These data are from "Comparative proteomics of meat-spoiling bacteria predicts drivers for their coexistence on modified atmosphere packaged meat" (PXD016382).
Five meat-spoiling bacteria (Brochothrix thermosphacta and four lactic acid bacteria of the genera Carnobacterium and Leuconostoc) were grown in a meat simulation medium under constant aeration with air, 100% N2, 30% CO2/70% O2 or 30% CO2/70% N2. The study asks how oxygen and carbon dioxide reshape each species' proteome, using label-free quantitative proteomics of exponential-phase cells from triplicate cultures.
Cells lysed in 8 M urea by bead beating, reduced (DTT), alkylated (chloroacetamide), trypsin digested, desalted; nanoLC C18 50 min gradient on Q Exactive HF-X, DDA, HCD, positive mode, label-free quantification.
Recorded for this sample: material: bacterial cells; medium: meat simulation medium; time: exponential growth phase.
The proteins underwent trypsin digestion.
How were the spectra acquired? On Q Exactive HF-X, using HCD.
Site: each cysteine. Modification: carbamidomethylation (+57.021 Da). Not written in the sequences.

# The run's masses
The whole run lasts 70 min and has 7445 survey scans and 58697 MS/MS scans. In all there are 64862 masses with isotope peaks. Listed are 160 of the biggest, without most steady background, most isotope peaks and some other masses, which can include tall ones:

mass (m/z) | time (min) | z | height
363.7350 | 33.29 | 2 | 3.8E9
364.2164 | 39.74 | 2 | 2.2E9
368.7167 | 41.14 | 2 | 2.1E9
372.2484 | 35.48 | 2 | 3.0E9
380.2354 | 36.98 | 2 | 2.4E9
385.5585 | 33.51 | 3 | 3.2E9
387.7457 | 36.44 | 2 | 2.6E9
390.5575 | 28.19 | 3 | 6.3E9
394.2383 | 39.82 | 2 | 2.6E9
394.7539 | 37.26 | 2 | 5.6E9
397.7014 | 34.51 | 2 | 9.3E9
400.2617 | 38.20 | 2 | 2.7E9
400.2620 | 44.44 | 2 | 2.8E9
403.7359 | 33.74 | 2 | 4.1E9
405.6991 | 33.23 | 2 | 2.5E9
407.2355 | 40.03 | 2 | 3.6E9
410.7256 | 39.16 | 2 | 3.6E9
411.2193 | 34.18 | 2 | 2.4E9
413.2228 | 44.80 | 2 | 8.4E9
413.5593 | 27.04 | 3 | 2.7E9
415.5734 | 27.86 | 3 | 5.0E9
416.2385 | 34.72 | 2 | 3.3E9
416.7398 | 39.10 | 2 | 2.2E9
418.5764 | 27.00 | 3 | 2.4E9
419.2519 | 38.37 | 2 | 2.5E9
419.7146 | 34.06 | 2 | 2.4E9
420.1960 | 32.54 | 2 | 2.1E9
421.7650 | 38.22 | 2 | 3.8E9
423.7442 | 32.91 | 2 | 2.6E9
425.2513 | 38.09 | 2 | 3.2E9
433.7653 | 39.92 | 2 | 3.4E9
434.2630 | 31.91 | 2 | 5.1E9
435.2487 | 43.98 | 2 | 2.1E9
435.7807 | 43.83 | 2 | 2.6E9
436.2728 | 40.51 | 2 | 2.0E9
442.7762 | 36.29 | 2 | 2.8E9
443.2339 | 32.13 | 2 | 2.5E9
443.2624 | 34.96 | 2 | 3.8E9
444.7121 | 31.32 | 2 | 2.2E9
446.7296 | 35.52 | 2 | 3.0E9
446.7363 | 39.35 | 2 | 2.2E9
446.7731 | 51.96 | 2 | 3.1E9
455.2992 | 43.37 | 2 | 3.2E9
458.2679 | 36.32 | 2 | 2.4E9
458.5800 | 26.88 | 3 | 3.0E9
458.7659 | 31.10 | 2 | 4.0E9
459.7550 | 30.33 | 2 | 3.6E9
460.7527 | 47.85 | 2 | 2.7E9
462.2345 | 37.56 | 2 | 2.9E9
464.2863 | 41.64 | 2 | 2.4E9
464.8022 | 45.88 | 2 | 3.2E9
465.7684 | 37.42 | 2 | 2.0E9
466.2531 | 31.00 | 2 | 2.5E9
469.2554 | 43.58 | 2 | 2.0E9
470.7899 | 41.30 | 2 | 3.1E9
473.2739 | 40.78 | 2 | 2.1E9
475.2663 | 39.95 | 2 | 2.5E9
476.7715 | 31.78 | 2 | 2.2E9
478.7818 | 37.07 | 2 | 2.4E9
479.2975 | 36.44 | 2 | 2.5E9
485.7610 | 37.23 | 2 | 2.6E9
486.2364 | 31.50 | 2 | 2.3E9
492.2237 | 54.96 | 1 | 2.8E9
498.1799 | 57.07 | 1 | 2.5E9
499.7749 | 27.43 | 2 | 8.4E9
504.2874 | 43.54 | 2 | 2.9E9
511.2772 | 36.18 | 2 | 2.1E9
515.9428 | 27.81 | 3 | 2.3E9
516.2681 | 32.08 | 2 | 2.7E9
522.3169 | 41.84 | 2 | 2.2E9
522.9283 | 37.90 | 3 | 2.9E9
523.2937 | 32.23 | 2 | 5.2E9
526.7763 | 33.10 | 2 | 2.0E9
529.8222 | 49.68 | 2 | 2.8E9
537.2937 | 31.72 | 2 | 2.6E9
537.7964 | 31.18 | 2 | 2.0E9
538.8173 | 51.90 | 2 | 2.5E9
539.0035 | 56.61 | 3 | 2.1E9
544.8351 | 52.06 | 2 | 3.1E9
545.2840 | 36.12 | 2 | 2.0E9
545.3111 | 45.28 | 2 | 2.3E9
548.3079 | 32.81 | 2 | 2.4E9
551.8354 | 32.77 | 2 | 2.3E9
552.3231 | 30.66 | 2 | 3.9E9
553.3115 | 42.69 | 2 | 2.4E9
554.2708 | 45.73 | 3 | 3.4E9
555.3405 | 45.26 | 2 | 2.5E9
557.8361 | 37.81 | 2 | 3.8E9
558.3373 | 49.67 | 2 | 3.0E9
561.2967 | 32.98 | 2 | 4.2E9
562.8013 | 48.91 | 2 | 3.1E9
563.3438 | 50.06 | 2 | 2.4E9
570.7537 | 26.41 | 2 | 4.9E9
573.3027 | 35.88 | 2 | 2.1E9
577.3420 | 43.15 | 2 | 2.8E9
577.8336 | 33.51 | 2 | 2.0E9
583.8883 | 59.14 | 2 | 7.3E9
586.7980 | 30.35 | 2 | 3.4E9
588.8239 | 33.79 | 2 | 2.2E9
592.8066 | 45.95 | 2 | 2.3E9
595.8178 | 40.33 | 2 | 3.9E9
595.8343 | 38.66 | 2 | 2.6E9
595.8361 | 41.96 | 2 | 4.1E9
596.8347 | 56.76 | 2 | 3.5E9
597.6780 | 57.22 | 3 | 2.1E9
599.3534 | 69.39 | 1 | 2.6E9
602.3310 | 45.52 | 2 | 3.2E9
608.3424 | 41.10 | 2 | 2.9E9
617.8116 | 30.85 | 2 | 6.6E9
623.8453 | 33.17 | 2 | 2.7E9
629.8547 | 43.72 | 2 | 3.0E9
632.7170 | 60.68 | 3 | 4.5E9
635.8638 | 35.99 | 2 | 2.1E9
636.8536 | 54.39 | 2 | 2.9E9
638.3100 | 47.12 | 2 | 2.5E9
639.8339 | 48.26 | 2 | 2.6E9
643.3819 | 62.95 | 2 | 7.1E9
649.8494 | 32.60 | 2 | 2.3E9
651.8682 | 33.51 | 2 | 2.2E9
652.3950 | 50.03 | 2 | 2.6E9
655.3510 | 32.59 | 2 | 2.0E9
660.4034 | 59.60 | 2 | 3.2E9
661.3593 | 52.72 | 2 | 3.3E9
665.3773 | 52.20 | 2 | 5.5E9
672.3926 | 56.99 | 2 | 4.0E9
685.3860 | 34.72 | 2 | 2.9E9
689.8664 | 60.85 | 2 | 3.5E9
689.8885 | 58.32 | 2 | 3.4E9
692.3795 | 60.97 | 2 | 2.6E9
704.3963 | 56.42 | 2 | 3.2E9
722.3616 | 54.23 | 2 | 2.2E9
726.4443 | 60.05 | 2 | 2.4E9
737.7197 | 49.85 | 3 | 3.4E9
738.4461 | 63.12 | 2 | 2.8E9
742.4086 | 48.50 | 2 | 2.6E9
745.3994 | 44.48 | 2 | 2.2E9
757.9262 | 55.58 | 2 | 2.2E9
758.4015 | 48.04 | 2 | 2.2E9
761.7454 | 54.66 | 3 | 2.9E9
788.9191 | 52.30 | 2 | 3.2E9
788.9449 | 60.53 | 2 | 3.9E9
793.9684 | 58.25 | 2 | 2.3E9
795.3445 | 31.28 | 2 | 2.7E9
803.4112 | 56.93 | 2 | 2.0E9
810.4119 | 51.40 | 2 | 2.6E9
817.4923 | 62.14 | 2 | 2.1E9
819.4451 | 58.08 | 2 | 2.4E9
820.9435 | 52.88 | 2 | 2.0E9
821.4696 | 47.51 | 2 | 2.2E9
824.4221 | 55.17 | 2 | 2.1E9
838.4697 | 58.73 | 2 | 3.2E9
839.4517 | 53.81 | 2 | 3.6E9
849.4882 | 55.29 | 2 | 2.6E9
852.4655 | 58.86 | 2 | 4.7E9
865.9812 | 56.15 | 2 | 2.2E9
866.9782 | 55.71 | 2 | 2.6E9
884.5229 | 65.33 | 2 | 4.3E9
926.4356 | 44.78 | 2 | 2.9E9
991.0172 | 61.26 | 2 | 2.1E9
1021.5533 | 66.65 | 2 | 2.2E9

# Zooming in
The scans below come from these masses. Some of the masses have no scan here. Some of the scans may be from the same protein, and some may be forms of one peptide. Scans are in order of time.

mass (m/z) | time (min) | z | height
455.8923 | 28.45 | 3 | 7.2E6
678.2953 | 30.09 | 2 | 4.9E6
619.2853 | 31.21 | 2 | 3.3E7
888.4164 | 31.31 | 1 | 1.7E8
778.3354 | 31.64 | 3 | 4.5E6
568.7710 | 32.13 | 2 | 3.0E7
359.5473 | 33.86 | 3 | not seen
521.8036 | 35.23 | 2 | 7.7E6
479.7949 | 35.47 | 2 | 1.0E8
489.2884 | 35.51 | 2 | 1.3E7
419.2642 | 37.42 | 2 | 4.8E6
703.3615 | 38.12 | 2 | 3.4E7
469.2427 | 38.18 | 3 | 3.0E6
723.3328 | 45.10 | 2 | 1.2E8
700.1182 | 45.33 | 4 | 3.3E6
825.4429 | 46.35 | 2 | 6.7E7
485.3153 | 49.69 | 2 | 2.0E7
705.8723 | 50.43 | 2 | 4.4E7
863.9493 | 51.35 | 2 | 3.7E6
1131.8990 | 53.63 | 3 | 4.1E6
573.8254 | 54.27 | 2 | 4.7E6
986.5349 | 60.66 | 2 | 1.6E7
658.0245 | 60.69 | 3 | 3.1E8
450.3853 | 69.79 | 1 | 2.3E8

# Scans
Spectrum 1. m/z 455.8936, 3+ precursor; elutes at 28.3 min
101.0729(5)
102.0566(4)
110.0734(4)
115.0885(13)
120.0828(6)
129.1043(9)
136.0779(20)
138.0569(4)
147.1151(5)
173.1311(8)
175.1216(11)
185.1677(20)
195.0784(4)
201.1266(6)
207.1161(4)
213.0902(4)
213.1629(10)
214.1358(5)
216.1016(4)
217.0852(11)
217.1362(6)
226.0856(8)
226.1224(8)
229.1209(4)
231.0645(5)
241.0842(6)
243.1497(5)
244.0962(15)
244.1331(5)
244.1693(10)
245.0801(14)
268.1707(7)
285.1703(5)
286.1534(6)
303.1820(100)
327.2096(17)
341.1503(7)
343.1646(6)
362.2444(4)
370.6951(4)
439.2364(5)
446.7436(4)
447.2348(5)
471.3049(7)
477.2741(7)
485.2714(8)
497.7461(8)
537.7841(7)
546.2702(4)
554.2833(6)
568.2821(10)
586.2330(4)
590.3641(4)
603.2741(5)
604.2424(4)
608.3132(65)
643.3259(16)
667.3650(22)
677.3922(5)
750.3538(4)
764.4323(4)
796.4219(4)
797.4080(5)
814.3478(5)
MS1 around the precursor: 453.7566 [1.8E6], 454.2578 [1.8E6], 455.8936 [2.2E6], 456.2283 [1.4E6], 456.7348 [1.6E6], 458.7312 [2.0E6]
Peak labels: y1 +K (147.1151) | y3 +SK (362.2444) | y4 +D (477.2741) | y5 +I (590.3641) | y6 +S (677.3922) | y7 +S (764.4323) | y9^2+ +DD (497.7461) | y10^2+ +I (554.2833) | y1-H2O (129.1043) | b2-H2O (241.0842) | a1 (102.0566)
Candidate peptides:
- EEIDDSSIDSKK (confidence 90%)
From: DUF2197 domain-containing protein (CNY62_02300, A0A291KDZ4)

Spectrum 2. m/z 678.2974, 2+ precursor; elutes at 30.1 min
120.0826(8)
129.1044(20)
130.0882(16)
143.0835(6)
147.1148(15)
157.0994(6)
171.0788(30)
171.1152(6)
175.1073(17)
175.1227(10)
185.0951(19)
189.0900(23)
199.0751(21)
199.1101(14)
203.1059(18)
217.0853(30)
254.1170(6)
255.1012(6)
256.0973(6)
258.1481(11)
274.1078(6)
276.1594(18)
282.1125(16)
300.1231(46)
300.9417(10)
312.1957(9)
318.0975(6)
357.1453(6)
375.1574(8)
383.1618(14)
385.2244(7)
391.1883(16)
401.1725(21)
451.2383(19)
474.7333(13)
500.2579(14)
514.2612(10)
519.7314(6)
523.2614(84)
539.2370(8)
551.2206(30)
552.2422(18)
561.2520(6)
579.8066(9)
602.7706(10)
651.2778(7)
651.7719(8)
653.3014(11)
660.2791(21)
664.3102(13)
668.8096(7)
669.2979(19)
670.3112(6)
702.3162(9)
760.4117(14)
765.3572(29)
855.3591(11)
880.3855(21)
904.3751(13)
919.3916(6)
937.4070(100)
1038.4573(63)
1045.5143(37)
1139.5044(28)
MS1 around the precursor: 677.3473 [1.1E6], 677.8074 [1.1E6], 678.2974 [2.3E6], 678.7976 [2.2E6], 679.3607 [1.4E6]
Peak labels: y1 +K (147.1148) | y2 +E (276.1594) | y3 +D (391.1883) | y4 +C (551.2206) | y5 +L (664.3102) | y6 +T (765.3572) | y7 +D (880.3855) | y8 +G (937.4070) | y9 +T (1038.4573) | y9^2+ (519.7314) | y10 +T (1139.5044) | b2 +DT (217.0853) | y1-H2O (129.1044) | y1-NH3 (130.0882) | y2-H2O (258.1481) | y8-H2O (919.3916) | y10-H2O^2+ (561.2520) | b2-H2O (199.0751) | b3-H2O (300.1231) | b4-H2O (401.1725) | a2 (189.0900) | int. TT-H2O (185.0951) | int. TT (203.1059) | int. TGD-H2O (256.0973) | int. TGD (274.1078) | int. TTGD (375.1574)
Candidate peptides:
- DTTTGDTLCDEK (confidence 99%)
From: Elongation factor G (fusA, A0AAW9K0V5, Carnobacterium maltaromaticum)

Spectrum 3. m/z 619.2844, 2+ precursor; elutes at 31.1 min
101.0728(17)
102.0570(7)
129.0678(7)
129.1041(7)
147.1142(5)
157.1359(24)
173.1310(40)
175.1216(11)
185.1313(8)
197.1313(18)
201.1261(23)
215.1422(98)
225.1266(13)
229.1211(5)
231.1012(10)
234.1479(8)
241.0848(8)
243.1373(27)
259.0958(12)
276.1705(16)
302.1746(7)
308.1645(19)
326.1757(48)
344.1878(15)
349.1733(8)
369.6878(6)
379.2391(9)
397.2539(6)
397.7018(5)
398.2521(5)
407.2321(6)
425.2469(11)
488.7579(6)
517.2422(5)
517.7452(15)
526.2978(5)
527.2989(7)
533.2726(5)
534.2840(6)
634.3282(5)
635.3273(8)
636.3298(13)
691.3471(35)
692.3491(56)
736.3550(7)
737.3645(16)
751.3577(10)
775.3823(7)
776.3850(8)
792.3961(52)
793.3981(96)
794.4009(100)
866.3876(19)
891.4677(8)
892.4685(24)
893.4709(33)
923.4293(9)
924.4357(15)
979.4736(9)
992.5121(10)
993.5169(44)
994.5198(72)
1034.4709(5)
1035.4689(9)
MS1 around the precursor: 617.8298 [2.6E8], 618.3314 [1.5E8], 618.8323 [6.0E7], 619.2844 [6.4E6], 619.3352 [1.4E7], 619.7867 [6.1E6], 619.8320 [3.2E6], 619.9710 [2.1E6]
Relative to scan 1, this peptide measures about 128.10 Da lighter. Shared peaks include scan 1's y1. Shifted by that mass: scan 1's y4 to 349.1733 (y3 here), y7 to 636.3298 (y6 here).
Peak labels: y1 +K (147.1142) | y2 +S (234.1479) | y3 +D (349.1733) | y6 +SSI (636.3298) | y7 +D (751.3577) | y8 +D (866.3876) | y9 +I (979.4736) | b2 +EE (259.0958) | y1-H2O (129.1041) | b2-H2O (241.0848) | a1 (102.0570) | a2 (231.1012) | a3 (344.1878)
Candidate peptides:
- EEIDDSSIDSK (confidence 90%)
From: DUF2197 domain-containing protein (CNY62_02300, A0A291KDZ4)
Likely co-fragmented peptide: EITVTGTQETR, charge 2, m/z 617.83; its peaks: y1 (175.1216) | b2 (243.1373) | y2 (276.1705) | y4 (533.2726) | y5 (634.3282) | y6 (691.3471) | y7 (792.3961) | y8 (891.4677) | y9 (992.5121)

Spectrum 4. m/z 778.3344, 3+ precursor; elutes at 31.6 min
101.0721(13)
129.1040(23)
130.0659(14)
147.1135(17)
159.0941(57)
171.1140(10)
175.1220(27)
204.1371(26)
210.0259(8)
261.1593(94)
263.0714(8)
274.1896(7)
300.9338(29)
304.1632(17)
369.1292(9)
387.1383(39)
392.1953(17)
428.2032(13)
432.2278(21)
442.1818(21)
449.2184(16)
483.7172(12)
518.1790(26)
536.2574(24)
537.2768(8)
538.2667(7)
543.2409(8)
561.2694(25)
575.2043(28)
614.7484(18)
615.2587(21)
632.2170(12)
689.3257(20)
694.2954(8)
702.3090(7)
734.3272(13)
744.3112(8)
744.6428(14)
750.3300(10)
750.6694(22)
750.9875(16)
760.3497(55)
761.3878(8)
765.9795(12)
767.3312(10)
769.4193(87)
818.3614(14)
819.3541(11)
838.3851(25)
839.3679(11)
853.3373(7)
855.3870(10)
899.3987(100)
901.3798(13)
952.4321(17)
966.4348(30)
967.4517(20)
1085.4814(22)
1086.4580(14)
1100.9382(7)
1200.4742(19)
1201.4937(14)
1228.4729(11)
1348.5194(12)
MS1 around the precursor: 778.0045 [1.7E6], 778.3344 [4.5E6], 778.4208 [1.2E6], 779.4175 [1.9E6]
Peak labels: y1 +R (175.1220) | y2 +E (304.1632) | y3 +Q (432.2278) | y4 +E (561.2694) | y5 +Q (689.3257) | b2 +IG (171.1140) | b5 +ETH (538.2667) | b8 +DGG (767.3312) | b9 +A (838.3851) | b10 +Q (966.4348) | b10^2+ (483.7172) | immonium Q (101.0721) | immonium W (159.0941)
Candidate peptides:
- IGETHDGGAQMDWMDQEQER (confidence 99%)
From: Elongation factor G (fusA, A0AAW9K0V5, Carnobacterium maltaromaticum)

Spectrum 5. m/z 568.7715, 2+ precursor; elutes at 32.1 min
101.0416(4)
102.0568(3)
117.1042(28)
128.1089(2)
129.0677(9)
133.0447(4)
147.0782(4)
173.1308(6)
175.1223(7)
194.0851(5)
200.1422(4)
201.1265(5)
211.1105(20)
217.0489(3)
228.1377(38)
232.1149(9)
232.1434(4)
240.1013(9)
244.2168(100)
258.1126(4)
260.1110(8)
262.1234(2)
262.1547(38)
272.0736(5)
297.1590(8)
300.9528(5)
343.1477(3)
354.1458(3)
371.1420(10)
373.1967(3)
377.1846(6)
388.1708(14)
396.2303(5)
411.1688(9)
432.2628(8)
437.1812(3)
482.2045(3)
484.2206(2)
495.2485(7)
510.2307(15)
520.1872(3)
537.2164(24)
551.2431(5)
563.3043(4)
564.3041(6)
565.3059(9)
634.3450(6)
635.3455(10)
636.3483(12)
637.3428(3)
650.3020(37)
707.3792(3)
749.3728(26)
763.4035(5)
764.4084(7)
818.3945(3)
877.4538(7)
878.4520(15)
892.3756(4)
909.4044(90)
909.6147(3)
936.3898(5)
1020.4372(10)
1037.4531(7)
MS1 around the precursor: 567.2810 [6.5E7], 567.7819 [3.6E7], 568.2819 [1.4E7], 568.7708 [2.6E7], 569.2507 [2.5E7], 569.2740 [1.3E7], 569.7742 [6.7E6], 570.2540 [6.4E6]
Peak labels: y1 +R (175.1223) | y2 +S (262.1547) | y3 +D (377.1846) | y4 +C (537.2164) | y5 +L (650.3020) | y6 +V (749.3728) | y7 +C (909.4044) | b2 +VQ (228.1377) | b3 +C (388.1708) | y4-NH3 (520.1872) | y7-NH3 (892.3756) | y8-NH3 (1020.4372) | y8-H2O^2+ (510.2307) | b2-NH3 (211.1105) | b3-NH3 (371.1420) | a2 (200.1422) | int. CV-CO (232.1149) | int. CV (260.1110) | int. CVL (373.1967) | immonium C(cam) (133.0447)
Candidate peptides:
- VQCVLCDSR (confidence 99%)
From: DUF2197 domain-containing protein (CNY62_02300, A0A291KDZ4)

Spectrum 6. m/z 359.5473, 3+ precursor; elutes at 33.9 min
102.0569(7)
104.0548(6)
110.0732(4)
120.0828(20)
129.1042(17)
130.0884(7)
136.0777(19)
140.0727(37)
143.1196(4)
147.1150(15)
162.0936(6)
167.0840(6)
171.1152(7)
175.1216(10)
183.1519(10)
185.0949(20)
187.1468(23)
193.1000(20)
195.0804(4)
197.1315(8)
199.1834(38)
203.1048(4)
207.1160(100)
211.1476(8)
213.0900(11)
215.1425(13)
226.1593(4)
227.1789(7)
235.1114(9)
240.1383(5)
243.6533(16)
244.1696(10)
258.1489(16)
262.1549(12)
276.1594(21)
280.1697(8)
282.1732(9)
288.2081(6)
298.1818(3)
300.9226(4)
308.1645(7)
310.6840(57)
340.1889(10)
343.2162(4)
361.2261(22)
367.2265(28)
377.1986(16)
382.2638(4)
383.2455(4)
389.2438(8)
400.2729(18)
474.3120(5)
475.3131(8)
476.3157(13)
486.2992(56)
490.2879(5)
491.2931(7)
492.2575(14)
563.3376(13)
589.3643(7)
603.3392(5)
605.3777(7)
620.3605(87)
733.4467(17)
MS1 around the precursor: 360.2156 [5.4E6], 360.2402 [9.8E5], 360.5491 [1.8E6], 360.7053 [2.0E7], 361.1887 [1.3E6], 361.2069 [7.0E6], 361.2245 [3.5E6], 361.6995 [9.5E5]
Peak labels: y1 +K (147.1150) | y2 +P (244.1696) | y3 +R (400.2729) | y4 +Y (563.3376) | y4^2+ (282.1732) | y5 +G (620.3605) | y5^2+ (310.6840) | y6 +I (733.4467) | y6^2+ (367.2265) | y1-H2O (129.1042) | y1-NH3 (130.0884) | y2-H2O (226.1593) | y3-H2O (382.2638) | y3-NH3 (383.2455) | y5-NH3 (603.3392) | b2-H2O (213.0900) | a1 (102.0569) | a2 (203.1048) | int. GYR (377.1986) | int. IGYR (490.2879) | immonium Y (136.0777)
Candidate peptides:
- ETIIGYRPK (confidence 99%)
From: Thioredoxin (trxA, A0A1D2K295)

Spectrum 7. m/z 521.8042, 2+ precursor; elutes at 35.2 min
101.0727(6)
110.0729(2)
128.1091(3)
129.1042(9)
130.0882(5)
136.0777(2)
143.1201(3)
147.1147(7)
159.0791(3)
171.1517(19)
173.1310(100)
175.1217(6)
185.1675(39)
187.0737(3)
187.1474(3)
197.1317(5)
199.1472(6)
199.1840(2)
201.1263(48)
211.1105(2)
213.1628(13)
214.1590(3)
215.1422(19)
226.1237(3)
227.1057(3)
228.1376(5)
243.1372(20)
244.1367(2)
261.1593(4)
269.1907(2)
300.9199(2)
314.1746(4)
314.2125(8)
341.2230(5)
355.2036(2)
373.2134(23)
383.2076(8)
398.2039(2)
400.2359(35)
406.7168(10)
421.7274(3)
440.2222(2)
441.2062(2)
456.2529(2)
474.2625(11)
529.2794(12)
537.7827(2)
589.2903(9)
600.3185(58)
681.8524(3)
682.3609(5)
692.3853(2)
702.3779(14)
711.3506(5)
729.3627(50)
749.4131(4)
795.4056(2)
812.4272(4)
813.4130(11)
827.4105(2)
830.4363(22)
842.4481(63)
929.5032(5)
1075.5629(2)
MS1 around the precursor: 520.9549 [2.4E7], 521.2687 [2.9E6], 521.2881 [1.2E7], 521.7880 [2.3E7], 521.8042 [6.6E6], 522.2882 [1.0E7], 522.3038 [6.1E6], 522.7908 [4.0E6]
Peak labels: y1 +K (147.1147) | y3 +PE (373.2134) | y4 +T (474.2625) | y5 +D (589.2903) | y6 +I (702.3779) | y7 +Q (830.4363) | y8 +V (929.5032) | b2 +IV (213.1628) | b3 +Q (341.2230) | y1-H2O (129.1042) | y1-NH3 (130.0882) | y3-H2O (355.2036) | y4-H2O (456.2529) | y7-H2O (812.4272) | y7-NH3 (813.4130) | y7-H2O^2+ (406.7168) | a2 (185.1675) | immonium Q (101.0727)
Candidate peptides:
- IVQIDTPEK (confidence 90%)
From: Carnitine transport ATP-binding protein OpuCA (opuCA, A0A1D2LR35)
Likely co-fragmented peptide: SILEAEPQR, charge 2, m/z 521.79; its peaks: y1 (175.1217) | b2 (201.1263) | b3 (314.2125) | y3 (400.2359) | y4 (529.2794) | y5 (600.3185) | y6 (729.3627) | y7 (842.4481)

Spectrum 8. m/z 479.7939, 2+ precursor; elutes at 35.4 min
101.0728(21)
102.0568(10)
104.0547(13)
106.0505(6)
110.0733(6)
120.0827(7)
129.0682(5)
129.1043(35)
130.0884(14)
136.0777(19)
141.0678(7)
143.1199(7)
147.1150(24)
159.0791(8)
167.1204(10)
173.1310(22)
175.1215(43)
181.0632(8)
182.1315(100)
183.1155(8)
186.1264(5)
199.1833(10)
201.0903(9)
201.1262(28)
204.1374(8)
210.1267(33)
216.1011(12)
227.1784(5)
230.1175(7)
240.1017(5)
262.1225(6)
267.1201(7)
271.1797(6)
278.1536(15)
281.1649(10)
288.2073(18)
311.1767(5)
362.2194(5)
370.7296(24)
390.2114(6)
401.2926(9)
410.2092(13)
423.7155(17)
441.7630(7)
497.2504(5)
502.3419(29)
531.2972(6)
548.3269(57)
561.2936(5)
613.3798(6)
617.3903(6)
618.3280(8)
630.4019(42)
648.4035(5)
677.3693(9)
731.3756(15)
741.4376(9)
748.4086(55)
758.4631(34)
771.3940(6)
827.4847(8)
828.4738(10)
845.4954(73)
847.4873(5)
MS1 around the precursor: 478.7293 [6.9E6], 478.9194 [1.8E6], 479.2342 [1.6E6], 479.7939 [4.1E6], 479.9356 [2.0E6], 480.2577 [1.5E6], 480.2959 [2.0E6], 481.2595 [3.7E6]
Peak labels: y1 +R (175.1215) | y2 +I (288.2073) | y3 +L (401.2926) | y4 +T (502.3419) | y5 +Q (630.4019) | y6 +Q (758.4631) | y7 +S (845.4954) | b2 +IS (201.1262) | y2-NH3 (271.1797) | y5-NH3 (613.3798) | y6-NH3 (741.4376) | y6-H2O^2+ (370.7296) | y7-H2O (827.4847) | y7-NH3 (828.4738) | b2-H2O (183.1155) | b3-H2O (311.1767) | a2 (173.1310) | immonium Q (101.0728)
Candidate peptides:
- ISQQTLIR (confidence 99%)
From: DUF2197 domain-containing protein (CNY62_02300, A0A291KDZ4)

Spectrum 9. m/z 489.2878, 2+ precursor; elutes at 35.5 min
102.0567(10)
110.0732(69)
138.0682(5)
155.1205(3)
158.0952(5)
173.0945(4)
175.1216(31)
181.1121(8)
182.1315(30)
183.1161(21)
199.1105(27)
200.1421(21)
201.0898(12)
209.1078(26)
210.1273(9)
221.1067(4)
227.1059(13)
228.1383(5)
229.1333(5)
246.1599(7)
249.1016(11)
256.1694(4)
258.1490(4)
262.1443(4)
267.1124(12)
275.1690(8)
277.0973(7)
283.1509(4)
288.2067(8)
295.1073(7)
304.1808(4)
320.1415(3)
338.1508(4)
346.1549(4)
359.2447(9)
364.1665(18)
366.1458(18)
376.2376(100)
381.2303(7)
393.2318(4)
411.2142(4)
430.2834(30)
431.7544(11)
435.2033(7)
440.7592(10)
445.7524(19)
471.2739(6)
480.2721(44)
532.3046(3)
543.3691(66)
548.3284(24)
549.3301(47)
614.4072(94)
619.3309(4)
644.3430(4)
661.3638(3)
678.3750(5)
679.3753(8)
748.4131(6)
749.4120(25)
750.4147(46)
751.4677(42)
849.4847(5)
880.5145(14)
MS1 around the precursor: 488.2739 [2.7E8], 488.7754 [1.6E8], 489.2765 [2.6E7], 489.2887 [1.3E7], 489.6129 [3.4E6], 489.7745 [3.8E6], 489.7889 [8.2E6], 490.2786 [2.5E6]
Peak labels: y1 +R (175.1216) | y2 +A (246.1599) | y3 +I (359.2447) | y4 +A (430.2834) | y5 +L (543.3691) | y6 +A (614.4072) | y7 +H (751.4677) | y7^2+ (376.2376) | y8 +E (880.5145) | y8^2+ (440.7592) | b2 +PE (227.1059) | b3 +H (364.1665) | b4 +A (435.2033) | b6 +LA (619.3309) | y1-NH3 (158.0952) | y2-NH3 (229.1333) | y8-H2O^2+ (431.7544) | b3-H2O (346.1549) | a2 (199.1105) | int. HA-CO (181.1121) | int. HA (209.1078) | int. EH-H2O (249.1016) | int. ALA (256.1694) | int. EH (267.1124) | int. EHA-H2O (320.1415) | int. EHA (338.1508) | int. HALA (393.2318) | immonium E (102.0567) | immonium H (110.0732)
Candidate peptides:
- PEHALAIAR (confidence 99%)
From: Bifunctional protein GlmU (glmU, A0A1D2LGS4)

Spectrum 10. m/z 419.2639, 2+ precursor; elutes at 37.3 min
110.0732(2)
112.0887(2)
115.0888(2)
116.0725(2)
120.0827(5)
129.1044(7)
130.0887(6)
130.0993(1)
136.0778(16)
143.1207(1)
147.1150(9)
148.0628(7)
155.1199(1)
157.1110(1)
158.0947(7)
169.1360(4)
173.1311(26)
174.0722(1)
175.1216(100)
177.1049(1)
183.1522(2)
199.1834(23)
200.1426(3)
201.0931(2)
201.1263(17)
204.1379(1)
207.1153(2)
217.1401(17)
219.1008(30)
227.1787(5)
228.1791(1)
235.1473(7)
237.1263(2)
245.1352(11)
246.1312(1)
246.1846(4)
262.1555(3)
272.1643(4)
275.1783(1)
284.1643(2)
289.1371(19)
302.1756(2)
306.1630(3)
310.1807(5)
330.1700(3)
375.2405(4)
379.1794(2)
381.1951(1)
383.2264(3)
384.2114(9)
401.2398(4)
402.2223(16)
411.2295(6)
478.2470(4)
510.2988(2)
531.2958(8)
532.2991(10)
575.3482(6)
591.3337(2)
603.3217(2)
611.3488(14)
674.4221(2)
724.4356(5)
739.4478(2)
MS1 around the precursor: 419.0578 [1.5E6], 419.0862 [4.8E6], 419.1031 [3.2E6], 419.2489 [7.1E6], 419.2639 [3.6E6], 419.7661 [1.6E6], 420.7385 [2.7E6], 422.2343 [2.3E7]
Peak labels: y1 +K (147.1150) | y2 +Y (310.1807) | y3 +T (411.2295) | y4 +V (510.2988) | y5 +T (611.3488) | y6 +I (724.4356) | b2 +II (227.1787) | y1-H2O (129.1044) | y1-NH3 (130.0887) | a2 (199.1834) | immonium Y (136.0778)
Candidate peptides:
- IITVTYK (confidence 99%)
From: Phage tail protein (CNY62_01465, A0A1D2L715)

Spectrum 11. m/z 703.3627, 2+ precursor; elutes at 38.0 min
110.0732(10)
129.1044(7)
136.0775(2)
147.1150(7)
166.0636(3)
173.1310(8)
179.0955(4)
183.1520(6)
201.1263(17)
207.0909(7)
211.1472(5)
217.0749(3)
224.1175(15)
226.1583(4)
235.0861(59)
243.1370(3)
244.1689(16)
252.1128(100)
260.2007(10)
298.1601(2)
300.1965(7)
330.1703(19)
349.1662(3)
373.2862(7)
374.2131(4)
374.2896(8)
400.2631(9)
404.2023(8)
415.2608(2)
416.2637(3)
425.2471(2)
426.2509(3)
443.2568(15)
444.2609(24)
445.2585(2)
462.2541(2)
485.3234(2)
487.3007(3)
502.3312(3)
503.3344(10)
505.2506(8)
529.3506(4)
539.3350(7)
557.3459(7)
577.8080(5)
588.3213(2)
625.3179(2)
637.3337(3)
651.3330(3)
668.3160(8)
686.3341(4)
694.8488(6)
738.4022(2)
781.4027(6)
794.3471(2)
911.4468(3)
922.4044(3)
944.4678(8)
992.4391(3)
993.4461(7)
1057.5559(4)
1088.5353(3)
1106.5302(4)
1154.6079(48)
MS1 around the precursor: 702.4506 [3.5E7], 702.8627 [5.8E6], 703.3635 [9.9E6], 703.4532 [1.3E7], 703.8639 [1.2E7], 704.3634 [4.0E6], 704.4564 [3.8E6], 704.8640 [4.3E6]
Peak labels: y1 +K (147.1150) | y2 +P (244.1689) | y3 +C (404.2023) | y4 +T (505.2506) | y5 +Y (668.3160) | y6 +L (781.4027) | y7 +Y (944.4678) | y8 +L (1057.5559) | y9 +P (1154.6079) | y9^2+ (577.8080) | b2 +NH (252.1128) | b3 +P (349.1662) | b4 +L (462.2541) | b5 +Y (625.3179) | b6 +L (738.4022) | y1-H2O (129.1044) | y2-H2O (226.1583) | y10-H2O^2+ (637.3337) | b2-NH3 (235.0861) | a2 (224.1175) | p-NH3^2+ (694.8488) | int. PL-CO (183.1520) | int. PL (211.1472) | int. PLY (374.2131) | int. PLYL (487.3007) | immonium H (110.0732) | immonium Y (136.0775)
Candidate peptides:
- NHPLYLYTCPK (confidence 99%)
From: DUF2197 domain-containing protein (CNY62_02300, A0A291KDZ4)

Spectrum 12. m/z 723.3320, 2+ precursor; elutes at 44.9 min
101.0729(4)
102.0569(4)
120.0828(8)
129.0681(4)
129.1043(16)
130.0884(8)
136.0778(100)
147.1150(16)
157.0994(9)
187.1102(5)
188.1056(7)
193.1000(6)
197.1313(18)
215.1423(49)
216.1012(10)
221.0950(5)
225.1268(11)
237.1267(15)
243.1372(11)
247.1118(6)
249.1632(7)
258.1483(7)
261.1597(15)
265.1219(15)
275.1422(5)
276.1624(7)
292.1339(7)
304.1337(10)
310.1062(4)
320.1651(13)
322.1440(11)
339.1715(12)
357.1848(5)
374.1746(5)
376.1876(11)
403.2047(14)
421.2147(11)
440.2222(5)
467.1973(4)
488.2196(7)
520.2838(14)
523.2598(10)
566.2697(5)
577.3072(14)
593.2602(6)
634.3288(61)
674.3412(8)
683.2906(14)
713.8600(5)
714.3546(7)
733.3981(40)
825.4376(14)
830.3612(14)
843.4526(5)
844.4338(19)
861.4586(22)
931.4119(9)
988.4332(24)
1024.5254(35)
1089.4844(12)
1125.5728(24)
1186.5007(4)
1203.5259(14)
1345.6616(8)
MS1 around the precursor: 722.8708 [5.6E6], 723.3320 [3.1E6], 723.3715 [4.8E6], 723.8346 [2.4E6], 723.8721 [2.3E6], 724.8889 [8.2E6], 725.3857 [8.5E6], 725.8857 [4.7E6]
Peak labels: y1 +K (147.1150) | y2 +N (261.1597) | y3 +D (376.1876) | y4 +F (523.2598) | y5 +C (683.2906) | y6 +F (830.3612) | y7 +T (931.4119) | y8 +G (988.4332) | y9 +T (1089.4844) | y10 +N (1203.5259) | b2 +EI (243.1372) | b3 +N (357.1848) | y1-H2O (129.1043) | y1-NH3 (130.0884) | y10-NH3 (1186.5007) | y10-H2O^2+ (593.2602) | b2-H2O (225.1268) | b3-H2O (339.1715) | b4-H2O (440.2222) | a1 (102.0569) | a2 (215.1423) | int. NTGT (374.1746) | immonium F (120.0828)
Candidate peptides:
- EINTGTFCFDNK (confidence 99%)
From: Bifunctional protein GlmU (glmU, A0A1D2LGS4)
Likely co-fragmented peptide: VGYTYQVGGPFEK, charge 2, m/z 722.87; its peaks: b2 (157.0994) | b3 (320.1651) | b4 (421.2147) | y4 (520.2838) | y5 (577.3072) | y6 (634.3288) | y7 (733.3981) | y8 (861.4586) | y9 (1024.5254) | y10 (1125.5728) | y12 (1345.6616)

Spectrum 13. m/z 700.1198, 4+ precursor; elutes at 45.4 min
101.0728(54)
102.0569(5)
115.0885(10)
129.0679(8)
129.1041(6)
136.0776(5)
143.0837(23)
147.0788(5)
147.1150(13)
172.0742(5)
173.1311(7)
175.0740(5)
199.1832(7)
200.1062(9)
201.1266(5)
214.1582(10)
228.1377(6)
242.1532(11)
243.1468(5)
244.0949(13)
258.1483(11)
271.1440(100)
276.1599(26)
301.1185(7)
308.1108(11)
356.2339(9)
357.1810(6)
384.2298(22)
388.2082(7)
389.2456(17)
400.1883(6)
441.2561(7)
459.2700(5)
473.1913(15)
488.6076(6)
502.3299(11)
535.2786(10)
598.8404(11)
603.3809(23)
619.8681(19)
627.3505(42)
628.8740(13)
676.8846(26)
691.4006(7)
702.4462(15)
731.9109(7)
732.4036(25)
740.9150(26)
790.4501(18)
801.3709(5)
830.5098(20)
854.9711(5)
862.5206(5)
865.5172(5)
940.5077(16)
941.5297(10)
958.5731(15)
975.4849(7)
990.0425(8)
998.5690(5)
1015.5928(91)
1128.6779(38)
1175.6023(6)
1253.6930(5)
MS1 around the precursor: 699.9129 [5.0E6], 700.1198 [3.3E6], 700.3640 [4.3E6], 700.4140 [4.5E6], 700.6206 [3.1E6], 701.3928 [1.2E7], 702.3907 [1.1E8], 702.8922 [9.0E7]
Peak labels: y1 +K (147.1150) | y7 (865.5172) | y10^2+ +PYA (598.8404) | y11 +G (1253.6930) | y11^2+ (627.3505) | y12^2+ +V (676.8846) | y13^2+ +Q (740.9150) | y14^2+ +V (790.4501) | y15^2+ +E (854.9711) | y17^2+ +GN (940.5077) | y18^2+ +V (990.0425) | b2 +SS (175.0740) | b10 (975.4849) | y1-H2O (129.1041) | y4-H2O (441.2561) | y13-H2O^2+ (731.9109) | y13-NH3^2+ (732.4036) | b3-H2O (244.0949) | b4-H2O (357.1810) | b8-H2O (801.3709) | a2 (147.0788) | int. GNE (301.1185) | int. VGNE (400.1883) | immonium Q (101.0728) | immonium E (102.0569) | immonium Y (136.0776)
Candidate peptides:
- SSSIEESVVGNEVQVGPYAHLRPQSK (confidence 90%)
From: Bifunctional protein GlmU (glmU, A0A1D2LGS4)
Likely co-fragmented peptide: AAQLGQQVTLIEK, charge 2, m/z 699.91; its peaks: b2 (143.0837) | b3 (271.1440) | y2 (276.1599) | b4 (384.2298) | y3 (389.2456) | y4 (502.3299) | y5 (603.3809) | y6 (702.4462) | y7 (830.5098) | y8 (958.5731) | y9 (1015.5928) | y10 (1128.6779)

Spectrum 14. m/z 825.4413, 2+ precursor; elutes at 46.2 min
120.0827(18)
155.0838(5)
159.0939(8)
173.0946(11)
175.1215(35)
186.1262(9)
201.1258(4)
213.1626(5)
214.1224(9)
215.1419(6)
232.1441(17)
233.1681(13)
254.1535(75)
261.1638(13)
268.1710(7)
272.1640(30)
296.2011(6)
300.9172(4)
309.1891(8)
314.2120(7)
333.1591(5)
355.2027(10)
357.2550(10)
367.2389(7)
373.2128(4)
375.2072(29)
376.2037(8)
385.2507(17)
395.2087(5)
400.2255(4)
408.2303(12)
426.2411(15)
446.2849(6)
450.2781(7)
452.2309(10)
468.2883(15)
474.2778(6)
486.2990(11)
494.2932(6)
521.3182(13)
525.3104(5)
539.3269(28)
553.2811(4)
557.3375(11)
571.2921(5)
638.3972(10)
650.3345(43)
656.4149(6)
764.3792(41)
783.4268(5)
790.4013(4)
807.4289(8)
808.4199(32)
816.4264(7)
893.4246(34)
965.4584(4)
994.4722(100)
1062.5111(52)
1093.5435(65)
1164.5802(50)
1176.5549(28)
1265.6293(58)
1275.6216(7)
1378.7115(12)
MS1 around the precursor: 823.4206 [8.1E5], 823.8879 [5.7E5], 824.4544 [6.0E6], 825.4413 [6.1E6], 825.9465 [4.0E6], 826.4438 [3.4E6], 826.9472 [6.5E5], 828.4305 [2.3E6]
Peak labels: y1 +R (175.1215) | y2 +G (232.1441) | y3 +Y (395.2087) | y4 +G (452.2309) | y5 +T (553.2811) | y6 +P (650.3345) | y7 +N (764.3792) | y8 +E (893.4246) | y9 +T (994.4722) | y10 +V (1093.5435) | y11 +A (1164.5802) | y12 +T (1265.6293) | y13 +L (1378.7115) | b2 +AT (173.0946) | b3 +V (272.1640) | b4 +L (385.2507) | b5 +T (486.2990) | b6 +A (557.3375) | b2-H2O (155.0838) | b3-H2O (254.1535) | b4-H2O (367.2389) | b5-H2O (468.2883) | b6-H2O (539.3269) | b7-H2O (638.3972) | a4 (357.2550) | p-H2O^2+ (816.4264) | int. TV (201.1258) | int. VL (213.1626) | int. LT (215.1419) | int. TVL-H2O (296.2011) | int. TVL (314.2120) | int. TAVT (373.2128)
Candidate peptides:
- ATVLTAVTENPTGYGR (confidence 99%)
From: Bifunctional protein GlmU (glmU, A0A1D2LGS4)
Likely co-fragmented peptide: FLNVNPSNTTWSNR, charge 2, m/z 825.42; its peaks: b2 (261.1638) | b3 (375.2072) | b4 (474.2778) | y8 (965.4584) | y9 (1062.5111) | y10 (1176.5549) | y11 (1275.6216)

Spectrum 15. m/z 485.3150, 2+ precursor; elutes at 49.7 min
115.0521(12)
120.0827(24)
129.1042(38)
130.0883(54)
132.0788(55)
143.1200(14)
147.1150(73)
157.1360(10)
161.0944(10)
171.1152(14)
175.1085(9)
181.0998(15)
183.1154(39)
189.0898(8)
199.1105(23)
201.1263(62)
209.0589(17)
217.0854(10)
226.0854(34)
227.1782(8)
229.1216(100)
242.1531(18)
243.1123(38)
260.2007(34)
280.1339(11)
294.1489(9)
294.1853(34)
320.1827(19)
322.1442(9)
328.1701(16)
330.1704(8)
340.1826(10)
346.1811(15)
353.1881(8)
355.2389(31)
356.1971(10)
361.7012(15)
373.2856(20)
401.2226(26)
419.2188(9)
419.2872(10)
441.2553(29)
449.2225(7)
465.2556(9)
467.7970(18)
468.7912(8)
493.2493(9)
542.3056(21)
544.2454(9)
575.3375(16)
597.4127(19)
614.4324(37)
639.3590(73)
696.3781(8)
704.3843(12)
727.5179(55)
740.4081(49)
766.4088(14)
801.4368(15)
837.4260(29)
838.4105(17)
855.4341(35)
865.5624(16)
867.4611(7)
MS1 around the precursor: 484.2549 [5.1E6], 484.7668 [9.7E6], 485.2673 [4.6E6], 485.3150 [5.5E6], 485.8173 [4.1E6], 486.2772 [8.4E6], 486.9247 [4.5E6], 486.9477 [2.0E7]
Peak labels: y1 +K (147.1150) | y2 +I (260.2007) | y3 +L (373.2856) | y5 +QL (614.4324) | y6 +L (727.5179) | b2 +NQ (243.1123) | b3 +L (356.1971) | y1-H2O (129.1042) | y1-NH3 (130.0883) | b2-NH3 (226.0854) | int. LQL (355.2389)
Candidate peptides:
- NQLQLLIK (confidence 98%)
From: Carnitine transport ATP-binding protein OpuCA (opuCA, A0A1D2LR35)

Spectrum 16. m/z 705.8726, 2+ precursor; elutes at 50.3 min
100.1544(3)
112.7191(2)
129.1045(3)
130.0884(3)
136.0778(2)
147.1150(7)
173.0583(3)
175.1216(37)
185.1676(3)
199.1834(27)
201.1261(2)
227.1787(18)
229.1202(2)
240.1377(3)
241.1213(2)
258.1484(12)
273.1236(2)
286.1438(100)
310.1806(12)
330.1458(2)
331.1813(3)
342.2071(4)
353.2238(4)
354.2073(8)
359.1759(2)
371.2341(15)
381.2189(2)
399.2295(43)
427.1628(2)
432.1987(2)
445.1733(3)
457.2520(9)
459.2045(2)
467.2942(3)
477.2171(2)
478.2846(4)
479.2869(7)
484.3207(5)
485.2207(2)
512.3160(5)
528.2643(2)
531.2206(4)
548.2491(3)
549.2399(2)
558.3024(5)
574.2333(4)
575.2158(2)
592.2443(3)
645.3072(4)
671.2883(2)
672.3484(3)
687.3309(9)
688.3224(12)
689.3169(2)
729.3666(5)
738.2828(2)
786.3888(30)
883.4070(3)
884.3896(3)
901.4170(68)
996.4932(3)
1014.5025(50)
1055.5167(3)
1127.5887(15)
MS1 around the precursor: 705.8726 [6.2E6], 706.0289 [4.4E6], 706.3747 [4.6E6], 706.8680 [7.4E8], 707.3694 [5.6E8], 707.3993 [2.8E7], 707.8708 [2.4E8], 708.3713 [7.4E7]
Peak labels: y1 +K (147.1150) | y3 +YF (457.2520) | y9 (1055.5167) | y9^2+ (528.2643) | b2 +LI (227.1787) | y1-H2O (129.1045) | y1-NH3 (130.0884) | a2 (199.1834) | immonium Y (136.0778)
Candidate peptides:
- LIEPTDGDIYFK (confidence 90%)
From: Carnitine transport ATP-binding protein OpuCA (opuCA, A0A1D2LR35)

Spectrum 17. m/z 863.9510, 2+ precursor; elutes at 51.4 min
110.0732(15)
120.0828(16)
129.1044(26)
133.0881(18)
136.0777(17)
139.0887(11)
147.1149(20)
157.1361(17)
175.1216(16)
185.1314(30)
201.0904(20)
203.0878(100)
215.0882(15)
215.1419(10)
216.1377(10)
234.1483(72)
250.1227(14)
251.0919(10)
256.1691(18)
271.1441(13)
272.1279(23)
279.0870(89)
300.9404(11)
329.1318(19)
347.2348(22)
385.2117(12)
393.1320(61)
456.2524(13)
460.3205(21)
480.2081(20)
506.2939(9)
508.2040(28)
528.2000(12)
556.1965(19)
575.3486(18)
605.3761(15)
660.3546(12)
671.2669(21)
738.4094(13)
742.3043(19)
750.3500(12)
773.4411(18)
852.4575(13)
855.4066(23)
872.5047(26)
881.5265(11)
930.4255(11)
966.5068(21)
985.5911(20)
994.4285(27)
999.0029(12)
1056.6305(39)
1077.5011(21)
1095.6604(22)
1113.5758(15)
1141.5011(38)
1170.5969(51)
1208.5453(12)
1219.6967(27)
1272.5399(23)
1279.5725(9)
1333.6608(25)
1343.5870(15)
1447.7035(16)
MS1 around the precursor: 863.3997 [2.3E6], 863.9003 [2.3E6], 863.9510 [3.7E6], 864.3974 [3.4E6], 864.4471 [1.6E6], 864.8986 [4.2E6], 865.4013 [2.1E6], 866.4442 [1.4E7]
Peak labels: y1 +R (175.1216) | y7 (660.3546) | y8 +L (773.4411) | y9 +V (872.5047) | y10 +I (985.5911) | y11 +A (1056.6305) | y12 +Y (1219.6967) | b4 (508.2040) | b5 +Y (671.2669) | b6 +A (742.3043) | a4 (480.2081) | immonium H (110.0732) | immonium Y (136.0777)
Candidate peptides:
- [Formyl]-MPNHYAIVLAAGQGTR (confidence 25%)
From: Bifunctional protein GlmU (glmU, A0A1D2LGS4), if the peptide is right

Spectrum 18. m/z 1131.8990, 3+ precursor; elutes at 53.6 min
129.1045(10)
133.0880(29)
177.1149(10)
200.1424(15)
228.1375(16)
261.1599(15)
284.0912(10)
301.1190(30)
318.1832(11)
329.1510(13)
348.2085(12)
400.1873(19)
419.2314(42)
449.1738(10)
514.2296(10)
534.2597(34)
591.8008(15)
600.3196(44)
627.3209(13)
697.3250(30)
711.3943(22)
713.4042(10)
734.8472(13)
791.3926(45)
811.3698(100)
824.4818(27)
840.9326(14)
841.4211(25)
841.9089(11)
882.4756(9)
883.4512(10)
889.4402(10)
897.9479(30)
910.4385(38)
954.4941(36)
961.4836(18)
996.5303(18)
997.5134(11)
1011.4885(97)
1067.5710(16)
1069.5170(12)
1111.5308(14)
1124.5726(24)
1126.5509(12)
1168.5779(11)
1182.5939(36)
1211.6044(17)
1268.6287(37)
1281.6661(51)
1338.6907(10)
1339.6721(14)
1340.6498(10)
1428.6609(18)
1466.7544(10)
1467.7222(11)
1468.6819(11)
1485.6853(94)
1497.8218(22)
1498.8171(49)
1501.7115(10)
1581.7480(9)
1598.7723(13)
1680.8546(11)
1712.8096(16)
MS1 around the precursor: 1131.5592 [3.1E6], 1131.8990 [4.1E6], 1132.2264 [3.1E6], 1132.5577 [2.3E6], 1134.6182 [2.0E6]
Peak labels: y2 +NK (261.1599) | y4 +GT (419.2314) | y5 +D (534.2597) | y6 +Y (697.3250) | y7 +N (811.3698) | y8 +V (910.4385) | y9 +T (1011.4885) | y10 +I (1124.5726) | y11 +S (1211.6044) | y12 +G (1268.6287) | y13 +C (1428.6609) | y14 +G (1485.6853) | y15 +I (1598.7723) | y16 +N (1712.8096) | b3 +IPH (348.2085) | b6 +LSY (711.3943) | b7 +I (824.4818) | b9 +GD (996.5303) | b10 +A (1067.5710) | b11 +D (1182.5939) | b11^2+ (591.8008) | b12 +V (1281.6661) | b13 +G (1338.6907) | b14 +Q (1466.7544) | b15^2+ +D (791.3926) | b16 +V (1680.8546) | b16^2+ (840.9326) | b17^2+ +N (897.9479) | b18^2+ +I (954.4941) | y1-H2O (129.1045) | b17-NH3^2+ (889.4402) | b26-H2O^2+ (1339.6721) | int. NI-CO (200.1424) | int. NI (228.1375) | int. GQD (301.1190) | int. DVN (329.1510) | int. DVGQ (400.1873)
Candidate peptides:
- IPHLSYIGDADVGQDVNIGCGSITVNYDGTNK at M+1 (confidence 99%)
From: Bifunctional protein GlmU (glmU, A0A1D2LGS4)

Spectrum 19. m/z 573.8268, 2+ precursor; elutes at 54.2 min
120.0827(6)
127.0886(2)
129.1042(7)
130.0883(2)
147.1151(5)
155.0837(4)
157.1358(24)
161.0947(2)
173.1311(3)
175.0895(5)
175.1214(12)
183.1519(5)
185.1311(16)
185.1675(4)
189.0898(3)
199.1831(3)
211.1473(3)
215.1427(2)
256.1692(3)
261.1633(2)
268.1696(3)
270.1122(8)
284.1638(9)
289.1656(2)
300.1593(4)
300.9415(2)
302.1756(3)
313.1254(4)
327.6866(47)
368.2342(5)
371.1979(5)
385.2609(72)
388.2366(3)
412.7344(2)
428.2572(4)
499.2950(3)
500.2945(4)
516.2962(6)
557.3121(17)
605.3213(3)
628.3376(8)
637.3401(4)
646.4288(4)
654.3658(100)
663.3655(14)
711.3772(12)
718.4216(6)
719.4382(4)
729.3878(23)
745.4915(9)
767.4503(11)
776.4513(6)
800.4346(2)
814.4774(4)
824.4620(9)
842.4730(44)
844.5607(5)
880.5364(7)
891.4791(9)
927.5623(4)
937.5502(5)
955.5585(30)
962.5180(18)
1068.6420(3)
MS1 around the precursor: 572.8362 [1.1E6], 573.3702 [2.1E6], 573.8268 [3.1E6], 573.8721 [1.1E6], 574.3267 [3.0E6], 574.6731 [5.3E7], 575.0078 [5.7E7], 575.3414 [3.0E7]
Peak labels: y1 +R (175.1214) | y2 +N (289.1656) | y3 +V (388.2366) | y4 +Q (516.2962) | y5 +F (663.3655) | y6 +L (776.4513) | y7 +D (891.4791) | y8 +A (962.5180) | b2 +AL (185.1311) | b3 +A (256.1692) | b4 +D (371.1979) | a2 (157.1358) | immonium F (120.0827)
Candidate peptides:
- ALADLFQVNR (confidence 99%)
From: Putative transcriptional regulator of pyridoxine metabolism (BTBSAS_120030, A0A2X0QDQ7)
Likely co-fragmented peptide: KGEIAETILLPGDPLR, charge 3, m/z 574.67; its peaks: y3 (385.2609) | b4 (428.2572) | b5 (499.2950) | y5 (557.3121) | b6 (628.3376) | y6 (654.3658) | b7 (729.3878) | y7 (767.4503) | b8 (842.4730) | y8 (880.5364) | b9 (955.5585) | b10 (1068.6420)

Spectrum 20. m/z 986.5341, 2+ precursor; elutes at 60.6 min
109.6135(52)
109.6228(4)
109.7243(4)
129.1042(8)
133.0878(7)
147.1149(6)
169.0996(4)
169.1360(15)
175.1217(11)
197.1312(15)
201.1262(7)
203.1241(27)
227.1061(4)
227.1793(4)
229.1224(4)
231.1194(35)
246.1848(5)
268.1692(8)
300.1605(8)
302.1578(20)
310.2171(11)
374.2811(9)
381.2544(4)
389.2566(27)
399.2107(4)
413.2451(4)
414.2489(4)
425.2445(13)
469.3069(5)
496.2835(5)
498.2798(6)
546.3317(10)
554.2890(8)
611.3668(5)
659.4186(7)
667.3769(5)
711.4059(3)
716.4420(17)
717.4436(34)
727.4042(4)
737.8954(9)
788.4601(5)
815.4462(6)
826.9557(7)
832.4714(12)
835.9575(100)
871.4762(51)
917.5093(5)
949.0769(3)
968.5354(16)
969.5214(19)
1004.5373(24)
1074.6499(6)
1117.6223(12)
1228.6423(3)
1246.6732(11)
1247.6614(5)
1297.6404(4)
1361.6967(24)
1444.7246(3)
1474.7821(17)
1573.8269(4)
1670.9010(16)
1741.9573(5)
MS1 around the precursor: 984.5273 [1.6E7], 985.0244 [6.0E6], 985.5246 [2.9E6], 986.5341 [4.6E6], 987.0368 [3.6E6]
Peak labels: y1 +K (147.1149) | y2 +V (246.1848) | y3 +K (374.2811) | y5 +GD (546.3317) | y6 +L (659.4186) | y7 +E (788.4601) | y8 +E (917.5093) | y9 +S (1004.5373) | y10 +I (1117.6223) | y11 +E (1246.6732) | y12 +D (1361.6967) | y13 +L (1474.7821) | y13^2+ (737.8954) | y15 +PV (1670.9010) | y15^2+ (835.9575) | y16 +A (1741.9573) | y16^2+ (871.4762) | b2 +MV (231.1194) | b3 +A (302.1578) | b4 +P (399.2107) | b5 +V (498.2798) | b6 +L (611.3668) | y1-H2O (129.1042) | y15-H2O^2+ (826.9557) | a2 (203.1241) | int. AP (169.0996) | int. PV-CO (169.1360) | int. PV (197.1312) | int. IS (201.1262) | int. LD (229.1224) | int. VAP (268.1692) | int. ELG (300.1605) | int. PVL (310.2171) | int. APVL (381.2544) | int. PVLD (425.2445) | int. PVLDE (554.2890) | int. PVLDEI (667.3769)
Candidate peptides:
- MVAPVLDEISEELGDKVK (confidence 99%)
From: Thioredoxin (trxA, A0A1D2K295)

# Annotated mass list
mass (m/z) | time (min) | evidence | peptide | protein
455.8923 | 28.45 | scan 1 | EEIDDSSIDSKK | DUF2197 domain-containing protein (A0A291KDZ4)
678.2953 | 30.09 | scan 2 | DTTTGDTLCDEK | fusA
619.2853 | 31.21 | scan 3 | EEIDDSSIDSK | DUF2197 domain-containing protein (A0A291KDZ4)
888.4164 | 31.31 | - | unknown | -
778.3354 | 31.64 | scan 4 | IGETHDGGAQMDWMDQEQER | fusA
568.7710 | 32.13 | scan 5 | VQCVLCDSR | DUF2197 domain-containing protein (A0A291KDZ4)
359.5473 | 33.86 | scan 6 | ETIIGYRPK | trxA
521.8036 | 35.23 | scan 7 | IVQIDTPEK | opuCA
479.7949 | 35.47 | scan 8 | ISQQTLIR | DUF2197 domain-containing protein (A0A291KDZ4)
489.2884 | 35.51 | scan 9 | PEHALAIAR | glmU
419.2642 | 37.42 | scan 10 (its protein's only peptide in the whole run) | IITVTYK | Phage tail protein (A0A1D2L715) (rests on one peptide)
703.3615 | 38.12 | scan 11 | NHPLYLYTCPK | DUF2197 domain-containing protein (A0A291KDZ4)
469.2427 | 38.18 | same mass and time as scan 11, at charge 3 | NHPLYLYTCPK | DUF2197 domain-containing protein (A0A291KDZ4)
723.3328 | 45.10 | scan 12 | EINTGTFCFDNK | glmU
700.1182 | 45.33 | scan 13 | SSSIEESVVGNEVQVGPYAHLRPQSK | glmU
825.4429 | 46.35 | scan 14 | ATVLTAVTENPTGYGR | glmU
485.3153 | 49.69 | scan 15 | NQLQLLIK | opuCA
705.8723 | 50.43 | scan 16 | LIEPTDGDIYFK | opuCA
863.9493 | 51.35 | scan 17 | [Formyl]-MPNHYAIVLAAGQGTR (only a guess) | glmU, if the peptide is right
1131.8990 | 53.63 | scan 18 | IPHLSYIGDADVGQDVNIGCGSITVNYDGTNK at M+1 | glmU
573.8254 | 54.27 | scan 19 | ALADLFQVNR | Putative transcriptional regulator of pyridoxine metabolism (A0A2X0QDQ7)
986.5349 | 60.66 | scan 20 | MVAPVLDEISEELGDKVK | trxA
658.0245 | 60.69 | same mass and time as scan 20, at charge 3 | MVAPVLDEISEELGDKVK | trxA
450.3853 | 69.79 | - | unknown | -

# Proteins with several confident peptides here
- Scans 1, 3, 5, 8 and 11: 5 peptides of DUF2197 domain-containing protein (CNY62_02300, A0A291KDZ4). These scans cover residues 9-29, 32-42 and 47-54 of its 73 residues.
- Scans 2 and 4: 2 peptides of Elongation factor G (fusA, A0AAW9K0V5, Carnobacterium maltaromaticum). These scans cover residues 41-60 and 382-393 of its 694 residues.
- Scans 6 and 20: 2 peptides of Thioredoxin (trxA, A0A1D2K295). These scans cover residues 35-52 and 86-94 of its 105 residues.
- Scans 7, 15 and 16: 3 peptides of Carnitine transport ATP-binding protein OpuCA (opuCA, A0A1D2LR35). These scans cover residues 50-61, 172-179 and 214-222 of its 317 residues.
- Scans 9, 12, 13, 14 and 18: 5 peptides of Bifunctional protein GlmU (glmU, A0A1D2LGS4). These scans cover residues 126-141, 168-179, 312-337, 361-392 and 432-440 of its 458 residues. Scan 17 may belong here too.